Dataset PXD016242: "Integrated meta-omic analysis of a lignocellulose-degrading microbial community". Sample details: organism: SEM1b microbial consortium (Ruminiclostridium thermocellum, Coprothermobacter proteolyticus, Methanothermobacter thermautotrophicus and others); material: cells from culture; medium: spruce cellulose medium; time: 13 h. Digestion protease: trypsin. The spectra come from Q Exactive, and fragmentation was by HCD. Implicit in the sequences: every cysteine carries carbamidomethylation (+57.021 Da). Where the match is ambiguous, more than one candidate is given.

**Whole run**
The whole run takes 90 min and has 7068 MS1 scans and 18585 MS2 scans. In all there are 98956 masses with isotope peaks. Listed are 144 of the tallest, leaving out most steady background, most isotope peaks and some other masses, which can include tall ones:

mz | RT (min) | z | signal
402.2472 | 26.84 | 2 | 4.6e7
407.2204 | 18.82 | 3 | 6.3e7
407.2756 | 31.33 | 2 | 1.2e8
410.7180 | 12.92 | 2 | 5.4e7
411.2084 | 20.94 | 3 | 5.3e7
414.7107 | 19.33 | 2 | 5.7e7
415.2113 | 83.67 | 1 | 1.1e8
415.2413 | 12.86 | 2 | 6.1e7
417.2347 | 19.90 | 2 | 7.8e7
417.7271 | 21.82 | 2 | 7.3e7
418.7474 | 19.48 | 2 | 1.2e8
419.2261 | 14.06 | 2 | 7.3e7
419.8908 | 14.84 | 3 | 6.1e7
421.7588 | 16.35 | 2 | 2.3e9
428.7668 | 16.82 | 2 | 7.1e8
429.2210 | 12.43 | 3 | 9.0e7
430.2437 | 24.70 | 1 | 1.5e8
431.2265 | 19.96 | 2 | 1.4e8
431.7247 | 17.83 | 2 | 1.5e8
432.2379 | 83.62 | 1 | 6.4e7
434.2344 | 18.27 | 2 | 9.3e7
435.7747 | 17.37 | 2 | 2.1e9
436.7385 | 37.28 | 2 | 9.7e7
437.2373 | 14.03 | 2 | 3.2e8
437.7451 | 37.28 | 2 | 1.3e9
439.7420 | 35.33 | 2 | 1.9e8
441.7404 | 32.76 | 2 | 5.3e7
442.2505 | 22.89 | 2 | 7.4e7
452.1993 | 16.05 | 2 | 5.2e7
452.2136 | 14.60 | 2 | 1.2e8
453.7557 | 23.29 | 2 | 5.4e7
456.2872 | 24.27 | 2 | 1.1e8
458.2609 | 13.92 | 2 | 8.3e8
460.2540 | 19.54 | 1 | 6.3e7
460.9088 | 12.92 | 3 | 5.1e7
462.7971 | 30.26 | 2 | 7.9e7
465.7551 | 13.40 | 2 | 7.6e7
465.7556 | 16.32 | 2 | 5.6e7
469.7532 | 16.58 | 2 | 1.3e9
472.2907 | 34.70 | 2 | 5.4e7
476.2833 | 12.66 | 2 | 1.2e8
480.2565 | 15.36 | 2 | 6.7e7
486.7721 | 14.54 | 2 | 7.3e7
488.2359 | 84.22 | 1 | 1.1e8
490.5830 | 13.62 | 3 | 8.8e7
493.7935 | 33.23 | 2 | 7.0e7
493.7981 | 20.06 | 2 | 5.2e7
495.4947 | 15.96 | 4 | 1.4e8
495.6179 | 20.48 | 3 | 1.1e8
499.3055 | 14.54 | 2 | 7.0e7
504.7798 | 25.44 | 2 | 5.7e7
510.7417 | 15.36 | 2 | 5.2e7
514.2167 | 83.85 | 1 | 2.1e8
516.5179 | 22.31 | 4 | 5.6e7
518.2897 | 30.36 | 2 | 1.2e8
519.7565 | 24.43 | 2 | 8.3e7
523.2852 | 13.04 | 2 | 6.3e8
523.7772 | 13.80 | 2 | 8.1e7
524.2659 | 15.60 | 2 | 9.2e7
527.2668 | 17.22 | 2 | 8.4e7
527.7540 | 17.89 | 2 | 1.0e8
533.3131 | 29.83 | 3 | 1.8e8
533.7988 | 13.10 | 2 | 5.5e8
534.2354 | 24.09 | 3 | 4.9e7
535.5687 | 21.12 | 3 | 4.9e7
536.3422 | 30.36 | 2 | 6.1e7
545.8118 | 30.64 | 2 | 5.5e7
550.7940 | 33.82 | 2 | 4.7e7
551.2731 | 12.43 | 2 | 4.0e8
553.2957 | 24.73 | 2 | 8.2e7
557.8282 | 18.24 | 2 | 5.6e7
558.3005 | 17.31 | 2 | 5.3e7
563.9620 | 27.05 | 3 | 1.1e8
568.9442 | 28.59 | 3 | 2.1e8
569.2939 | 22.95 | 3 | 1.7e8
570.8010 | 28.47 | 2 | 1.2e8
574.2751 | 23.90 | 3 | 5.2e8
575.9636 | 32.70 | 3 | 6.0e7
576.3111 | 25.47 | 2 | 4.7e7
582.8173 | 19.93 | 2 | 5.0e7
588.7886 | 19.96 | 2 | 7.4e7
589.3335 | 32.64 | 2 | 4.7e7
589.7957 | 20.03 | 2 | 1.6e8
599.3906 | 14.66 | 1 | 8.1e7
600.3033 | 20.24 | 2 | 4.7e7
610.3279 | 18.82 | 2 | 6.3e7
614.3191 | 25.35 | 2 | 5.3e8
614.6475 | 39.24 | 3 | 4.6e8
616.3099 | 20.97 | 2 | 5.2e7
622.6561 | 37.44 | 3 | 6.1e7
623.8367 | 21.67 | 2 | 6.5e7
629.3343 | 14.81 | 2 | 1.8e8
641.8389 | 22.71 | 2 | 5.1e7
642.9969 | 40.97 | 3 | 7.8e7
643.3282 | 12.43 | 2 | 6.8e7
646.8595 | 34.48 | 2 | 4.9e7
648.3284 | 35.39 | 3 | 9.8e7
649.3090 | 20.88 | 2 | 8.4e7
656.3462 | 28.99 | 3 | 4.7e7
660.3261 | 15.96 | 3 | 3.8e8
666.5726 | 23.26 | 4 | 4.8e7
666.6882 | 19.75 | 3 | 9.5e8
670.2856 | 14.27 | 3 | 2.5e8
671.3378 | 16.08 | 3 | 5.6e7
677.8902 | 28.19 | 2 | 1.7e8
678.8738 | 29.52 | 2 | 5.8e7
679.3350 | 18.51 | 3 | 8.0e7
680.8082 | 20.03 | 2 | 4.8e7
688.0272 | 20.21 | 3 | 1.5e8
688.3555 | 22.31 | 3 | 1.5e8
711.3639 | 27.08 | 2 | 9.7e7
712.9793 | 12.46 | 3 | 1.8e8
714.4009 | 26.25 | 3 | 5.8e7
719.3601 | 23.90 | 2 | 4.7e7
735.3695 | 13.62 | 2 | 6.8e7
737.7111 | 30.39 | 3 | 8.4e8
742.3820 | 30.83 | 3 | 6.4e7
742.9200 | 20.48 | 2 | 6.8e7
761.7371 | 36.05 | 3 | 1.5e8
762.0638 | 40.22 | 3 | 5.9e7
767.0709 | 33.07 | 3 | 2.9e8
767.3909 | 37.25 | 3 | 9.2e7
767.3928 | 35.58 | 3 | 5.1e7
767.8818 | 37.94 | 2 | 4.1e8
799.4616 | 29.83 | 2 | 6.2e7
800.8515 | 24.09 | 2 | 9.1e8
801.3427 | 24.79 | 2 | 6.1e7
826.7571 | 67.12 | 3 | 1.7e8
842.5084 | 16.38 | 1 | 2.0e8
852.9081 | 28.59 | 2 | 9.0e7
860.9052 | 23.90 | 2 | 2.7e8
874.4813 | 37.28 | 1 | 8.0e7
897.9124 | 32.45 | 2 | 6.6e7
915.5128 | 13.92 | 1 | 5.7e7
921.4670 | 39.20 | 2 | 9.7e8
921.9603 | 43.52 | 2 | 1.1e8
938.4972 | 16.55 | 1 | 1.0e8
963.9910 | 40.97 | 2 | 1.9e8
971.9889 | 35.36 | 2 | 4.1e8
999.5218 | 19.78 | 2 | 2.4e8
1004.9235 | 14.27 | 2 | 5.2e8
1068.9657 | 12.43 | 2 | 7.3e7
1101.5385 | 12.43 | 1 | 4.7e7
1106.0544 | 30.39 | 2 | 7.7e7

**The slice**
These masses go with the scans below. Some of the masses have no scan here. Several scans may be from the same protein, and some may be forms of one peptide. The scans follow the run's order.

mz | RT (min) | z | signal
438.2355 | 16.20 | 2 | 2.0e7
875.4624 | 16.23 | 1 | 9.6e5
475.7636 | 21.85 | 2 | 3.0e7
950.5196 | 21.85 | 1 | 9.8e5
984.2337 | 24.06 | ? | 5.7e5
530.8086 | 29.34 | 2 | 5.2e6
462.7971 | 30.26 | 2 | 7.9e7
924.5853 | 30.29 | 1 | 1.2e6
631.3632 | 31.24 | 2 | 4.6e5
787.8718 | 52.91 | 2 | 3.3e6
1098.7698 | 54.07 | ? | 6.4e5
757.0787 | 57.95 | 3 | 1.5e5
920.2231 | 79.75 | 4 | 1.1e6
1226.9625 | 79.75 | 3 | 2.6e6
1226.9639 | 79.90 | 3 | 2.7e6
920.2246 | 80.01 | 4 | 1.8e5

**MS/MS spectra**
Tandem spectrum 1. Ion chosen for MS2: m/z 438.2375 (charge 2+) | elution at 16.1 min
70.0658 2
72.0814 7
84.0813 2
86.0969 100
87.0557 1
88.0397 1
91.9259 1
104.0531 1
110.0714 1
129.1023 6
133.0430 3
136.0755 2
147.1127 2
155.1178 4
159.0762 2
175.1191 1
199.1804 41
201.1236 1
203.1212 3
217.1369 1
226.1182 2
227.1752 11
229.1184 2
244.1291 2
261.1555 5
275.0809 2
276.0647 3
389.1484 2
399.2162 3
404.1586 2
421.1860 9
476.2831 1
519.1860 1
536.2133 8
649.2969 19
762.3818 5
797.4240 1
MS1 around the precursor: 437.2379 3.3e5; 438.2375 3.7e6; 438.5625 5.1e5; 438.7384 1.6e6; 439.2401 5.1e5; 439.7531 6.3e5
Explained peaks: imm. K-NH3 = 84.0813, imm. L/I = 86.0969, imm. N = 87.0557, imm. D = 88.0397, y1-H2O = 129.1023, imm. C(cam) = 133.0430, y1 = 147.1127, a2 = 199.1804, internal-LD-CO = 201.1236, b2 = 227.1752, internal-LD = 229.1184, y2-NH3 = 244.1291, y2 = 261.1555, internal-CN = 275.0809, internal-DC = 276.0647, internal-LDC = 389.1484, y3-NH3 = 404.1586, y3 = 421.1860, y4-NH3 = 519.1860, y4 = 536.2133, y5 = 649.2969, y6 = 762.3818
Peptide candidates:
1. LLLDCNK | almost certain, 98%

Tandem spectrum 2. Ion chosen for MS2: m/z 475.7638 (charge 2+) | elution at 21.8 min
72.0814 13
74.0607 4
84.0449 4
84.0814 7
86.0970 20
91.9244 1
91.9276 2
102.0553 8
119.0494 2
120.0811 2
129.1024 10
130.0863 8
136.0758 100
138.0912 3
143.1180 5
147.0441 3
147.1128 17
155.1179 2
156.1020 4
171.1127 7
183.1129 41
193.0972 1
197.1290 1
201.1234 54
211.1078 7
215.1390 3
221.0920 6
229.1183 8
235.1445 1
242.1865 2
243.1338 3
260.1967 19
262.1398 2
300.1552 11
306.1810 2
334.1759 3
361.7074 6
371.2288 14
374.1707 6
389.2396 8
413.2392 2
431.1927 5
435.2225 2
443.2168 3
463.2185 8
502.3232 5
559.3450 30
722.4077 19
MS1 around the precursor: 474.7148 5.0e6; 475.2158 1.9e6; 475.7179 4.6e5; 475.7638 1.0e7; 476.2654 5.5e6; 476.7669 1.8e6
Explained peaks: imm. V = 72.0814, imm. E-H2O = 84.0449, imm. K-NH3 = 84.0814, imm. L/I = 86.0970, a1 = 102.0553, y1-H2O = 129.1024, y1-NH3 = 130.0863, imm. Y = 136.0758, internal-GI-CO = 143.1180, y1 = 147.1128, internal-GI = 171.1127, internal-YG-CO = 193.0972, a2 = 201.1234, b2-H2O = 211.1078, internal-IE-CO = 215.1390, internal-YG = 221.0920, b2 = 229.1183, y2-H2O = 242.1865, internal-IE = 243.1338, y2 = 260.1967, internal-GIE = 300.1552, internal-YGI = 334.1759, y6 2+ = 361.7074, y3-H2O = 371.2288, b3-H2O = 374.1707, y3 = 389.2396, internal-GIEI = 413.2392, b4-H2O = 431.1927, internal-YGIE = 463.2185, y4 = 502.3232, y5 = 559.3450, y6 = 722.4077
Peptide candidates:
1. EVYGIEIK | highly likely, 95%

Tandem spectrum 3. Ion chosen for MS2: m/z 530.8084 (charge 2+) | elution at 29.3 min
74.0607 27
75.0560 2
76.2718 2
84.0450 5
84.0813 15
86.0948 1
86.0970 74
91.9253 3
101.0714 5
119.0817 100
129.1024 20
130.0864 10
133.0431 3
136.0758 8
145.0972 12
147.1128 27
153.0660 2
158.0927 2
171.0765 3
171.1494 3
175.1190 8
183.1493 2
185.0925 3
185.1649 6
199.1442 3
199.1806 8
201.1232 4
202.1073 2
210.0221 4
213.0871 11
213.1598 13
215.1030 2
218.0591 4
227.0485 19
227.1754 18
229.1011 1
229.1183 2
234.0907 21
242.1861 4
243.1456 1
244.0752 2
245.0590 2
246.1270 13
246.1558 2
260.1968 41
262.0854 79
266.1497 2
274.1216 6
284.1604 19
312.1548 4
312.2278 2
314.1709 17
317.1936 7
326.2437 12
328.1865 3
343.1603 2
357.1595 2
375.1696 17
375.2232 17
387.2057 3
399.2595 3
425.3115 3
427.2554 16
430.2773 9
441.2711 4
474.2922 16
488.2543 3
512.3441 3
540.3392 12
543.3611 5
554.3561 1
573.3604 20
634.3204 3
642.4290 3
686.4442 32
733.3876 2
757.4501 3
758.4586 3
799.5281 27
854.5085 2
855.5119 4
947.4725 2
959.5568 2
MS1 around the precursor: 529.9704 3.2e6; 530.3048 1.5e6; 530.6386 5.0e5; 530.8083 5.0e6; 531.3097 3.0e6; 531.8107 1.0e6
Explained peaks: a1 = 74.0607, imm. K-NH3 = 84.0813, imm. L/I = 86.0970, y1-H2O = 129.1024, y1-NH3 = 130.0864, imm. C(cam) = 133.0431, y1 = 147.1128, internal-VV-CO = 171.1494, internal-IV-CO = 185.1649, internal-VV = 199.1442, internal-II-CO = 199.1806, internal-DI-CO = 201.1232, internal-IV = 213.1598, internal-VD = 215.1030, internal-II = 227.1754, internal-DI = 229.1183, a2 = 234.0907, y2-H2O = 242.1861, b2-H2O = 244.0752, internal-CI-CO = 246.1270, y2 = 260.1968, b2 = 262.0854, internal-CI = 274.1216, internal-IVV = 312.2278, internal-VVD = 314.1709, internal-IIV = 326.2437, internal-VDI = 328.1865, b3-H2O = 357.1595, b3 = 375.1696, y3 = 375.2232, internal-CII = 387.2057, internal-IIVV = 425.3115, internal-IVVD = 427.2554, y4 = 474.2922, b4 = 488.2543, y5 = 573.3604, y6 = 686.4442, y7 = 799.5281, y8 = 959.5568
Peptide candidates:
1. TCIIVVDIK | almost certain, 99%

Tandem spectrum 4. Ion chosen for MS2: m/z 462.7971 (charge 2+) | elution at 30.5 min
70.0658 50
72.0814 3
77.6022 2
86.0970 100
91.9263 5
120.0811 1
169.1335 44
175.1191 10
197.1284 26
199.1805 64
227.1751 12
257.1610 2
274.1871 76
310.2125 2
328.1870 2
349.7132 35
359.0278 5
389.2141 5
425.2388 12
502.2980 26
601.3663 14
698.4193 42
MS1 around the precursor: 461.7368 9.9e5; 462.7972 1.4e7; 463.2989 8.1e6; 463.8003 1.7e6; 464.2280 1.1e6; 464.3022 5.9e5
Explained peaks: imm. P = 70.0658, imm. V = 72.0814, imm. L/I = 86.0970, internal-PV-CO = 169.1335, y1 = 175.1191, internal-PV = 197.1284, a2 = 199.1805, b2 = 227.1751, y2-NH3 = 257.1610, y2 = 274.1871, internal-IPV = 310.2125, internal-VLD = 328.1870, y6 2+ = 349.7132, y3 = 389.2141, internal-PVLD = 425.2388, y4 = 502.2980, y5 = 601.3663, y6 = 698.4193
Peptide candidates:
1. IIPVLDVR | almost certain, 99%

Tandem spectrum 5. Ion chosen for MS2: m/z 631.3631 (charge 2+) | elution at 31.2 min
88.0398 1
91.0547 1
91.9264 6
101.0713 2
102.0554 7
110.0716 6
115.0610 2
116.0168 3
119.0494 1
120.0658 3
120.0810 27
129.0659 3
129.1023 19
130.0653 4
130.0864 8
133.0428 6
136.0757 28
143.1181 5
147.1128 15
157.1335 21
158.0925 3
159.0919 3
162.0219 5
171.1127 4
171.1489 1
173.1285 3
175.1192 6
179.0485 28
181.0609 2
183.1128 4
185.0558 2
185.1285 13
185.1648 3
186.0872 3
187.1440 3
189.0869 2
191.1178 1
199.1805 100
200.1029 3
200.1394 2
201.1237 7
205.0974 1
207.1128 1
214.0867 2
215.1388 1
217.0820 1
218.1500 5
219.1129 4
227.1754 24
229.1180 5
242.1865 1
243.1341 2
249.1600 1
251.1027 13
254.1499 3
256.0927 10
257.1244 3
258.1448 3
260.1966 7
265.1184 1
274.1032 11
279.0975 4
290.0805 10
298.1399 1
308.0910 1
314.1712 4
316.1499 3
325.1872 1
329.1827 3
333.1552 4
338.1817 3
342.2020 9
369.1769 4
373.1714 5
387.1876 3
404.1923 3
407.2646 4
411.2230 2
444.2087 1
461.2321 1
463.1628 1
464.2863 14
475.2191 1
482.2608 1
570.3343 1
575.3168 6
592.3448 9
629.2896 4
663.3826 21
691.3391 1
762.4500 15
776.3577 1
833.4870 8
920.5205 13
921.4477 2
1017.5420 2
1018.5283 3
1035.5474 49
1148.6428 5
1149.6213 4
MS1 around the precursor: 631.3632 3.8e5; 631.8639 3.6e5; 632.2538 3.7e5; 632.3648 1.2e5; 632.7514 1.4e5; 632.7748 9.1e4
Explained peaks: imm. D = 88.0398, imm. Q = 101.0713, imm. F = 120.0810, y1-H2O = 129.1023, y1-NH3 = 130.0864, internal-AV-CO = 143.1181, y1 = 147.1128, internal-QG-CO = 158.0925, internal-AV = 171.1127, internal-QG = 186.0872, a2 = 199.1805, internal-AQ = 200.1029, internal-ID-CO = 201.1237, internal-GF = 205.0974, b2 = 227.1754, internal-ID = 229.1180, y2-H2O = 242.1865, internal-DSA-H2O = 256.0927, internal-AQG = 257.1244, internal-SAV = 258.1448, y2 = 260.1966, internal-DSA = 274.1032, internal-IDS-H2O = 298.1399, internal-IDS = 316.1499, internal-SAVA = 329.1827, internal-QGF = 333.1552, b3 = 342.2020, internal-DSAV = 373.1714, internal-IDSA = 387.1876, internal-AQGF = 404.1923, y3 = 407.2646, b4-H2O = 411.2230, y4 = 464.2863, b5-H2O = 482.2608, y5-NH3 = 575.3168, y5 = 592.3448, y6 = 663.3826, y7 = 762.4500, y8 = 833.4870, y9 = 920.5205, y10-H2O = 1017.5420, y10-NH3 = 1018.5283, y10 = 1035.5474
Peptide candidates:
1. IIDSAVAQGFLK | almost certain, 99%

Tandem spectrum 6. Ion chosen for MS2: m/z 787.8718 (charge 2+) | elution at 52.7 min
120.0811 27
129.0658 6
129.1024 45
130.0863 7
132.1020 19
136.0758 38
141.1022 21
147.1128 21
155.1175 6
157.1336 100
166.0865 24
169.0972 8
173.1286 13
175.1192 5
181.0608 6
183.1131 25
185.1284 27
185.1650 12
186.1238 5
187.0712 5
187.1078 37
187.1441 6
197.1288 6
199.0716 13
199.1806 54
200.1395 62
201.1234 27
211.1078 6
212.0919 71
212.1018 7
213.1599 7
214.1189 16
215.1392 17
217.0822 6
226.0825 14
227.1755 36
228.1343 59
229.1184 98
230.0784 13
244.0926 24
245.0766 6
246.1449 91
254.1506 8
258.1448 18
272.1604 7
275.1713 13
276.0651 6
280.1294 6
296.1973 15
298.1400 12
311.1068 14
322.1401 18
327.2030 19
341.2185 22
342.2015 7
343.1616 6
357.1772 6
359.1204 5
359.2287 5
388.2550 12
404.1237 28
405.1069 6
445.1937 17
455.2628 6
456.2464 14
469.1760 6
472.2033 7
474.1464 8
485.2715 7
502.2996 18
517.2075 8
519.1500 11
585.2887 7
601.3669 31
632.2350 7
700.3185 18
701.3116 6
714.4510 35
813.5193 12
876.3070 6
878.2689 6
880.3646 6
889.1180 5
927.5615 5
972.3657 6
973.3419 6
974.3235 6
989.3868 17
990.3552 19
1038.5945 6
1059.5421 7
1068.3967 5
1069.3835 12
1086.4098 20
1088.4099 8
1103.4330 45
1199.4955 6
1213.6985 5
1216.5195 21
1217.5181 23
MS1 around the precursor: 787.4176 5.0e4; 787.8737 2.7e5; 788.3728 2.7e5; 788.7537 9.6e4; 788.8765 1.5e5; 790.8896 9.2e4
Explained peaks: y1 = 132.1020, a2 = 199.1806, b2 = 227.1755, y2-H2O = 228.1343, y2-NH3 = 229.1184, y2 = 246.1449, b3 = 341.2185, y3-NH3 = 342.2015, internal-LND = 343.1616, internal-ENL = 357.1772, internal-NDE = 359.1204, y3 = 359.2287, internal-CEN = 404.1237, internal-EDC = 405.1069, internal-NLLN = 455.2628, b4 = 456.2464, internal-LNDE = 472.2033, internal-NDED = 474.1464, internal-CENL = 517.2075, internal-DCEN = 519.1500, b5 = 585.2887, b6 = 700.3185, b8-NH3 = 972.3657, b8 = 989.3868, b9-NH3 = 1086.4098, b9 = 1103.4330, b10-NH3 = 1199.4955, b10 = 1216.5195, b10 iso1 = 1217.5181
Peptide candidates:
1. LLNDEDCENLLNI | almost certain, 99%

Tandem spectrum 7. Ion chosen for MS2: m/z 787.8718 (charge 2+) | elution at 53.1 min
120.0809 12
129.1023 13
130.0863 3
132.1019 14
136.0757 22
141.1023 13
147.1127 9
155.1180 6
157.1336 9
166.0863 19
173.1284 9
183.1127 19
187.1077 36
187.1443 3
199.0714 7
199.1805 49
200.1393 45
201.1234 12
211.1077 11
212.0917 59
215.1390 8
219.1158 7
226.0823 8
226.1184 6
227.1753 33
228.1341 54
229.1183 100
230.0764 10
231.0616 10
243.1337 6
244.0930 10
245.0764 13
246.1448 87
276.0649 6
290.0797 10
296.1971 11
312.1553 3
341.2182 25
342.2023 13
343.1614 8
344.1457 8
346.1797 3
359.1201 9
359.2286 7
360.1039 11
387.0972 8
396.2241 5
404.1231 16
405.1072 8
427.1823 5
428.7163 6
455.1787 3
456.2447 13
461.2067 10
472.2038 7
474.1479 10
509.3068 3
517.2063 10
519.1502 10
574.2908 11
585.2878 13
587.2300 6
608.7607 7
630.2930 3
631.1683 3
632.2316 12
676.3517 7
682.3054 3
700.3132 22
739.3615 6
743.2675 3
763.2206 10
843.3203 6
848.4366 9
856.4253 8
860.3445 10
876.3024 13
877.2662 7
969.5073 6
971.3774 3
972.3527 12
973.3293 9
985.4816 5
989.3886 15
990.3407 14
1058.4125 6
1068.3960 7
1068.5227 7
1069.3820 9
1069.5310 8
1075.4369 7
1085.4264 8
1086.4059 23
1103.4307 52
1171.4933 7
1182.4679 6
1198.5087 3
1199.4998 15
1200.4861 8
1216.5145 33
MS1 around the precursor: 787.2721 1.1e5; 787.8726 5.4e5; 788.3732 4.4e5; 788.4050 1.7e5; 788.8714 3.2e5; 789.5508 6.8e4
Same precursor as scan 6 and at about the same time. Recurring here: that scan's b5, b6, b8, b9, b10, y1, y2 and y3.
Explained peaks: y1 = 132.1019, a2 = 199.1805, internal-EN-H2O = 226.0823, b2 = 227.1753, y2-H2O = 228.1341, y2-NH3 = 229.1183, internal-ND = 230.0764, internal-EN = 244.0930, internal-DE = 245.0764, y2 = 246.1448, internal-DC = 276.0649, internal-CE = 290.0797, b3 = 341.2182, y3-NH3 = 342.2023, internal-LND = 343.1614, internal-NDE = 359.1201, y3 = 359.2286, internal-DED = 360.1039, internal-EDC-H2O = 387.0972, internal-CEN = 404.1231, internal-EDC = 405.1072, b4 = 456.2447, internal-LNDE = 472.2038, internal-NDED = 474.1479, internal-CENL = 517.2063, internal-DCEN = 519.1502, b5 = 585.2878, b6-H2O = 682.3054, b6 = 700.3132, b7-NH3 = 843.3203, b7 = 860.3445, b8-H2O = 971.3774, b8-NH3 = 972.3527, b8 = 989.3886, a9 = 1075.4369, b9-H2O = 1085.4264, b9-NH3 = 1086.4059, b9 = 1103.4307, b10-H2O = 1198.5087, b10 = 1216.5145
Peptide candidates:
1. LLNDEDCENLLNI | almost certain, 99%

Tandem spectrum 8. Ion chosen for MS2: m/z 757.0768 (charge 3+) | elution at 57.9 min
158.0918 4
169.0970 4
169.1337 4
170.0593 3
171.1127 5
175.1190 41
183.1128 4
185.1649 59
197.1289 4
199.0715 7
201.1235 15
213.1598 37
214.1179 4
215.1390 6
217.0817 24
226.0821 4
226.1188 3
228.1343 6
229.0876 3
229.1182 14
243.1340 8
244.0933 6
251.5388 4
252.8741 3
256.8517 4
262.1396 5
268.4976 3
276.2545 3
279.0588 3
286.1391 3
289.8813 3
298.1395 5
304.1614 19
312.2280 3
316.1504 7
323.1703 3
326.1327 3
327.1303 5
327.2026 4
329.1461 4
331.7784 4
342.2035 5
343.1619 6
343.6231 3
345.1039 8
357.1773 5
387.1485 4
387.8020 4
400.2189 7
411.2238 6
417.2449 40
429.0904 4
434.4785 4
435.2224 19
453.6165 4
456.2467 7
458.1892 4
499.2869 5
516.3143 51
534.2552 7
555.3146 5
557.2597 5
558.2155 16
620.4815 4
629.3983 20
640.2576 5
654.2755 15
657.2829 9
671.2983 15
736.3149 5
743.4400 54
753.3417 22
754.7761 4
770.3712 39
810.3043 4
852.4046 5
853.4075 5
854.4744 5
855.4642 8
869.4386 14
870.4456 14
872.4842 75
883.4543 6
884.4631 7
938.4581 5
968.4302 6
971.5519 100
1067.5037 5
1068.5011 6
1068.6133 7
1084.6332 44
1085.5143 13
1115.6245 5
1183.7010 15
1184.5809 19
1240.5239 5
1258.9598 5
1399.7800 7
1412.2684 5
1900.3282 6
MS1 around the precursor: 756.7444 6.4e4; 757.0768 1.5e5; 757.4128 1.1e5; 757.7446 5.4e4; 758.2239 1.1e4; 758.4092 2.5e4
Explained peaks: y1-NH3 = 158.0918, y1 = 175.1190, a2 = 185.1649, internal-SE-H2O = 199.0715, internal-EV-CO = 201.1235, b2 = 213.1598, internal-NV = 214.1179, internal-LE-CO = 215.1390, internal-SE = 217.0817, internal-EN-H2O = 226.0821, internal-LN = 228.1343, internal-EV = 229.1182, internal-LE = 243.1340, internal-EN = 244.0933, internal-VSE-H2O = 298.1395, y2 = 304.1614, internal-VIV = 312.2280, internal-VSE = 316.1504, b3 = 327.2026, internal-DNV = 329.1461, internal-EVI = 342.2035, internal-LND = 343.1619, internal-NDD = 345.1039, internal-ENI = 357.1773, y3-NH3 = 400.2189, y3 = 417.2449, internal-IVEN = 456.2467, internal-LNDD = 458.1892, y4-NH3 = 499.2869, y4 = 516.3143, b5 = 557.2597, y5 = 629.3983, b6-NH3 = 654.2755, b6 = 671.2983, y6 = 743.4400, b7-NH3 = 753.3417, b7 = 770.3712, b8-NH3 = 852.4046, b8-NH3 iso1 = 853.4075, y7-H2O = 854.4744, y7-NH3 = 855.4642, b8 = 869.4386, b8 iso1 = 870.4456, y7 = 872.4842, b9-H2O = 938.4581, y8 = 971.5519, b10-H2O = 1067.5037, b10-H2O iso1 = 1068.5011, y9 = 1084.6332, b10 = 1085.5143, y10 = 1183.7010, b11 = 1184.5809, y12 = 1399.7800
Peptide candidates:
1. VLNDDNVVSEVIVENIVLER picked at isotope +1 | almost certain, 99%

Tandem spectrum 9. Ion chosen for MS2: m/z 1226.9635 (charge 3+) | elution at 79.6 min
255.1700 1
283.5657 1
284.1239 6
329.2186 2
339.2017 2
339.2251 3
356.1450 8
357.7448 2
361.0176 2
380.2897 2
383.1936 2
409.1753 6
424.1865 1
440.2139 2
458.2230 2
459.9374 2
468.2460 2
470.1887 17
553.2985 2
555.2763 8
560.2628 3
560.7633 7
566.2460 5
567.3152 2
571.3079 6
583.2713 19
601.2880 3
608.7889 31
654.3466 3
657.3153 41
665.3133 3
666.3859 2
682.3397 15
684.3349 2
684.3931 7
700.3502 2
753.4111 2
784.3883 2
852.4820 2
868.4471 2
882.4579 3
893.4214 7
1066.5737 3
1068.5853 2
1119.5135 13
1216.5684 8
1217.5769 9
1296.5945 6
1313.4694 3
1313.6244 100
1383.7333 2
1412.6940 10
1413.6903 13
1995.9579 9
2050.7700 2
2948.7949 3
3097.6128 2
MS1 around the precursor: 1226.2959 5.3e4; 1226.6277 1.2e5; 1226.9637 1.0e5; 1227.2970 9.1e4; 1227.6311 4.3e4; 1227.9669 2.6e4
Explained peaks: b3-H2O = 284.1239, internal-PEE = 356.1450, b4-H2O = 383.1936, b5-H2O = 440.2139, b5 = 458.2230, b6-H2O = 553.2985, y10 2+ = 560.2628, y10 2+ iso1 = 560.7633, b6 = 571.3079, y11 2+ = 608.7889, y12 2+ = 657.3153, b7-H2O = 666.3859, b7 = 684.3931, y8 = 893.4214, b11-H2O = 1066.5737, y10 = 1119.5135, y11 = 1216.5684, y11 iso1 = 1217.5769, y12-NH3 = 1296.5945, y12 = 1313.6244, b14 = 1383.7333, y13 = 1412.6940, y13 iso1 = 1413.6903, y18 = 1995.9579
Peptide candidates:
1. DVSVGLIVDSVAEVVSIPEEN(deam)IVPPPEANTGFNNR picked at isotope +1 | about even, 55%
2. DVSVGLIVDSVAEVVSIPEENIVPPPEANTGFNNR picked at isotope +2 | less likely, 35%

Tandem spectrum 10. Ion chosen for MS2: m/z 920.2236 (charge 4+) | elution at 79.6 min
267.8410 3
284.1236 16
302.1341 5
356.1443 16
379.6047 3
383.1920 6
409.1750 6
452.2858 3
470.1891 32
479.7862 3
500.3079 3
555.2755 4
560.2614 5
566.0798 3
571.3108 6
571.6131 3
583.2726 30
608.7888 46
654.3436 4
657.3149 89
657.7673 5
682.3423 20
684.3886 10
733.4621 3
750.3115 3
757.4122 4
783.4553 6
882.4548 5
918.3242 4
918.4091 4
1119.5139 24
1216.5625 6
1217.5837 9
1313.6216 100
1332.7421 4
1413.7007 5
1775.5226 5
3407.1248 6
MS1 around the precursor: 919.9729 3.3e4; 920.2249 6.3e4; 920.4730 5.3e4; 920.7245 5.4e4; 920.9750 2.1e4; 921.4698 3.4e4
Explained peaks: b3-H2O = 284.1236, b3 = 302.1341, internal-PEE = 356.1443, b4-H2O = 383.1920, internal-PEEN = 470.1891, y10 2+ = 560.2614, b6 = 571.3108, internal-PEENI = 583.2726, y11 2+ = 608.7888, y12 2+ = 657.3149, internal-PEENIV = 682.3423, b7 = 684.3886, b8 = 783.4553, y10 = 1119.5139, y11 = 1216.5625, y12 = 1313.6216
Peptide candidates:
1. DVSVGLIVDSVAEVVSIPEENIVPPPEANTGFNNR picked at isotope +1 | about even, 50%
2. DVSVGLIVDSVAEVVSIPEEN(deam)IVPPPEANTGFNNR | less likely, 10%
3. other | about even, 40%

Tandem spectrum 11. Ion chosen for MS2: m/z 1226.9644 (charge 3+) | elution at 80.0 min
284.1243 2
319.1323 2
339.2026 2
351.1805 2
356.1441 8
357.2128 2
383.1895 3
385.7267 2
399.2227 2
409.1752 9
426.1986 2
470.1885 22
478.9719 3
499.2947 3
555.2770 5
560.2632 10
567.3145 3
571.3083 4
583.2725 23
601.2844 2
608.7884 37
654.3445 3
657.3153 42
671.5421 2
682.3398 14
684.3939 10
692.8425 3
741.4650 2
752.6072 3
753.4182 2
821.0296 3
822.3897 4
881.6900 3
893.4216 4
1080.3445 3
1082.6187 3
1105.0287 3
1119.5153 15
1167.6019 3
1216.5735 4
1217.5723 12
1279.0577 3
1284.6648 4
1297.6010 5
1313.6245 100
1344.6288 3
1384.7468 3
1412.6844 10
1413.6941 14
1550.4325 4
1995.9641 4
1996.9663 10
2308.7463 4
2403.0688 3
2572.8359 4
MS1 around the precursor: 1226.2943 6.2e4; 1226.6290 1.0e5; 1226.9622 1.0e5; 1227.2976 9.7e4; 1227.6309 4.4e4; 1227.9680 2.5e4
Explained peaks: b3-H2O = 284.1243, internal-PEE = 356.1441, internal-SVGL = 357.2128, b4-H2O = 383.1895, internal-VAEV = 399.2227, internal-PEEN = 470.1885, y10 2+ = 560.2632, b6 = 571.3083, internal-PEENI = 583.2725, y11 2+ = 608.7884, y12 2+ = 657.3153, internal-PEENIV = 682.3398, b7 = 684.3939, y7 = 822.3897, y8 = 893.4216, y10 = 1119.5153, y11 = 1216.5735, y11 iso1 = 1217.5723, b13 = 1284.6648, y12 = 1313.6245, y13 = 1412.6844, y13 iso1 = 1413.6941
Peptide candidates:
1. DVSVGLIVDSVAEVVSIPEENIVPPPEANTGFNNR picked at isotope +2 | more likely than not, 75%
2. DVSVGLIVDSVAEVVSIPEEN(deam)IVPPPEANTGFNNR picked at isotope +1 | less likely, 15%

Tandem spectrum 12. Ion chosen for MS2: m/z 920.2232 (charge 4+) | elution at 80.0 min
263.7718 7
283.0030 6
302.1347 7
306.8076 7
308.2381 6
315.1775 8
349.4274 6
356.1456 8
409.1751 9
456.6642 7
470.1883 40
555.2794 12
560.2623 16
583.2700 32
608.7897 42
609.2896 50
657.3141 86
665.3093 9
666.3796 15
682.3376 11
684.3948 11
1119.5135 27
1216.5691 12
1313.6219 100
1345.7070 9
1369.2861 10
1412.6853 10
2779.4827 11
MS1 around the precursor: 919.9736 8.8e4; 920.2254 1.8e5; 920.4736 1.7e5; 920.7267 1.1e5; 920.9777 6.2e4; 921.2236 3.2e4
Explained peaks: b3 = 302.1347, internal-PEE = 356.1456, internal-PEEN = 470.1883, y10 2+ = 560.2623, internal-PEENI = 583.2700, y11 2+ = 608.7897, y11 2+ iso1 = 609.2896, y12 2+ = 657.3141, b7-H2O = 666.3796, internal-PEENIV = 682.3376, b7 = 684.3948, y10 = 1119.5135, y11 = 1216.5691, y12 = 1313.6219, y13 = 1412.6853
Peptide candidates:
1. DVSVGLIVDSVAEVVSIPEENIVPPPEANTGFNNR picked at isotope +1 | about even, 50%
2. DVSVGLIVDSVAEVVSIPEEN(deam)IVPPPEANTGFNNR | less likely, 10%
3. other | about even, 40%

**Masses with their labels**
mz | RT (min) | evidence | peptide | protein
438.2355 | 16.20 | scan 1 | LLLDCNK | Chemotaxis protein CheW (A3DDL5)
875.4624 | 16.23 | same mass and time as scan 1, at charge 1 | LLLDCNK | Chemotaxis protein CheW (A3DDL5)
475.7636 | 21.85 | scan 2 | EVYGIEIK | Chemotaxis protein CheW (A3DDL5)
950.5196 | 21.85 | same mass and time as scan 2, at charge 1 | EVYGIEIK | Chemotaxis protein CheW (A3DDL5)
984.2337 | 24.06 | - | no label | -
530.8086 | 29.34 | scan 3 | TCIIVVDIK | Chemotaxis protein CheW (A3DDL5)
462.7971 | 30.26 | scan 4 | IIPVLDVR | Chemotaxis protein CheW (A3DDL5)
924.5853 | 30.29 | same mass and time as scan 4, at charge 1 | IIPVLDVR | Chemotaxis protein CheW (A3DDL5)
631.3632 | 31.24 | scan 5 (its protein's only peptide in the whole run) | IIDSAVAQGFLK | rsgI7 (rests on one peptide)
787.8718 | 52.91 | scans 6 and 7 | LLNDEDCENLLNI | Chemotaxis protein CheW (A3DDL5)
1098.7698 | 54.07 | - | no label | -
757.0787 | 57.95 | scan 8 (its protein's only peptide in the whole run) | VLNDDNVVSEVIVENIVLER picked at isotope +1 | rsgI7 (rests on one peptide)
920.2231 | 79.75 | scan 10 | DVSVGLIVDSVAEVVSIPEENIVPPPEANTGFNNR picked at isotope +1 (only a guess) | Chemotaxis protein CheW (A3DDL5), if the peptide is right
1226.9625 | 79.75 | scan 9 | DVSVGLIVDSVAEVVSIPEEN(deam)IVPPPEANTGFNNR picked at isotope +1 (uncertain) | Chemotaxis protein CheW (A3DDL5)
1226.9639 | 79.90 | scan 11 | DVSVGLIVDSVAEVVSIPEENIVPPPEANTGFNNR picked at isotope +2 (uncertain) | Chemotaxis protein CheW (A3DDL5)
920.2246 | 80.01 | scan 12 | DVSVGLIVDSVAEVVSIPEENIVPPPEANTGFNNR picked at isotope +1 (only a guess) | Chemotaxis protein CheW (A3DDL5), if the peptide is right

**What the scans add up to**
- Scans 1, 2, 3, 4, 6, 7, 9 and 11: 6 peptides of Chemotaxis protein CheW (Cthe_0809, A3DDL5, Acetivibrio thermocellus). These scans cover residues 28-35, 66-73, 87-130 and 144-163 of its 163 residues. Scans 10 and 12 may belong here too.
- Scans 5 and 8: 2 peptides of Anti-sigma-I factor RsgI7 (rsgI7, A3DIE5, Acetivibrio thermocellus). These scans cover residues 129-140 and 173-192 of its 540 residues.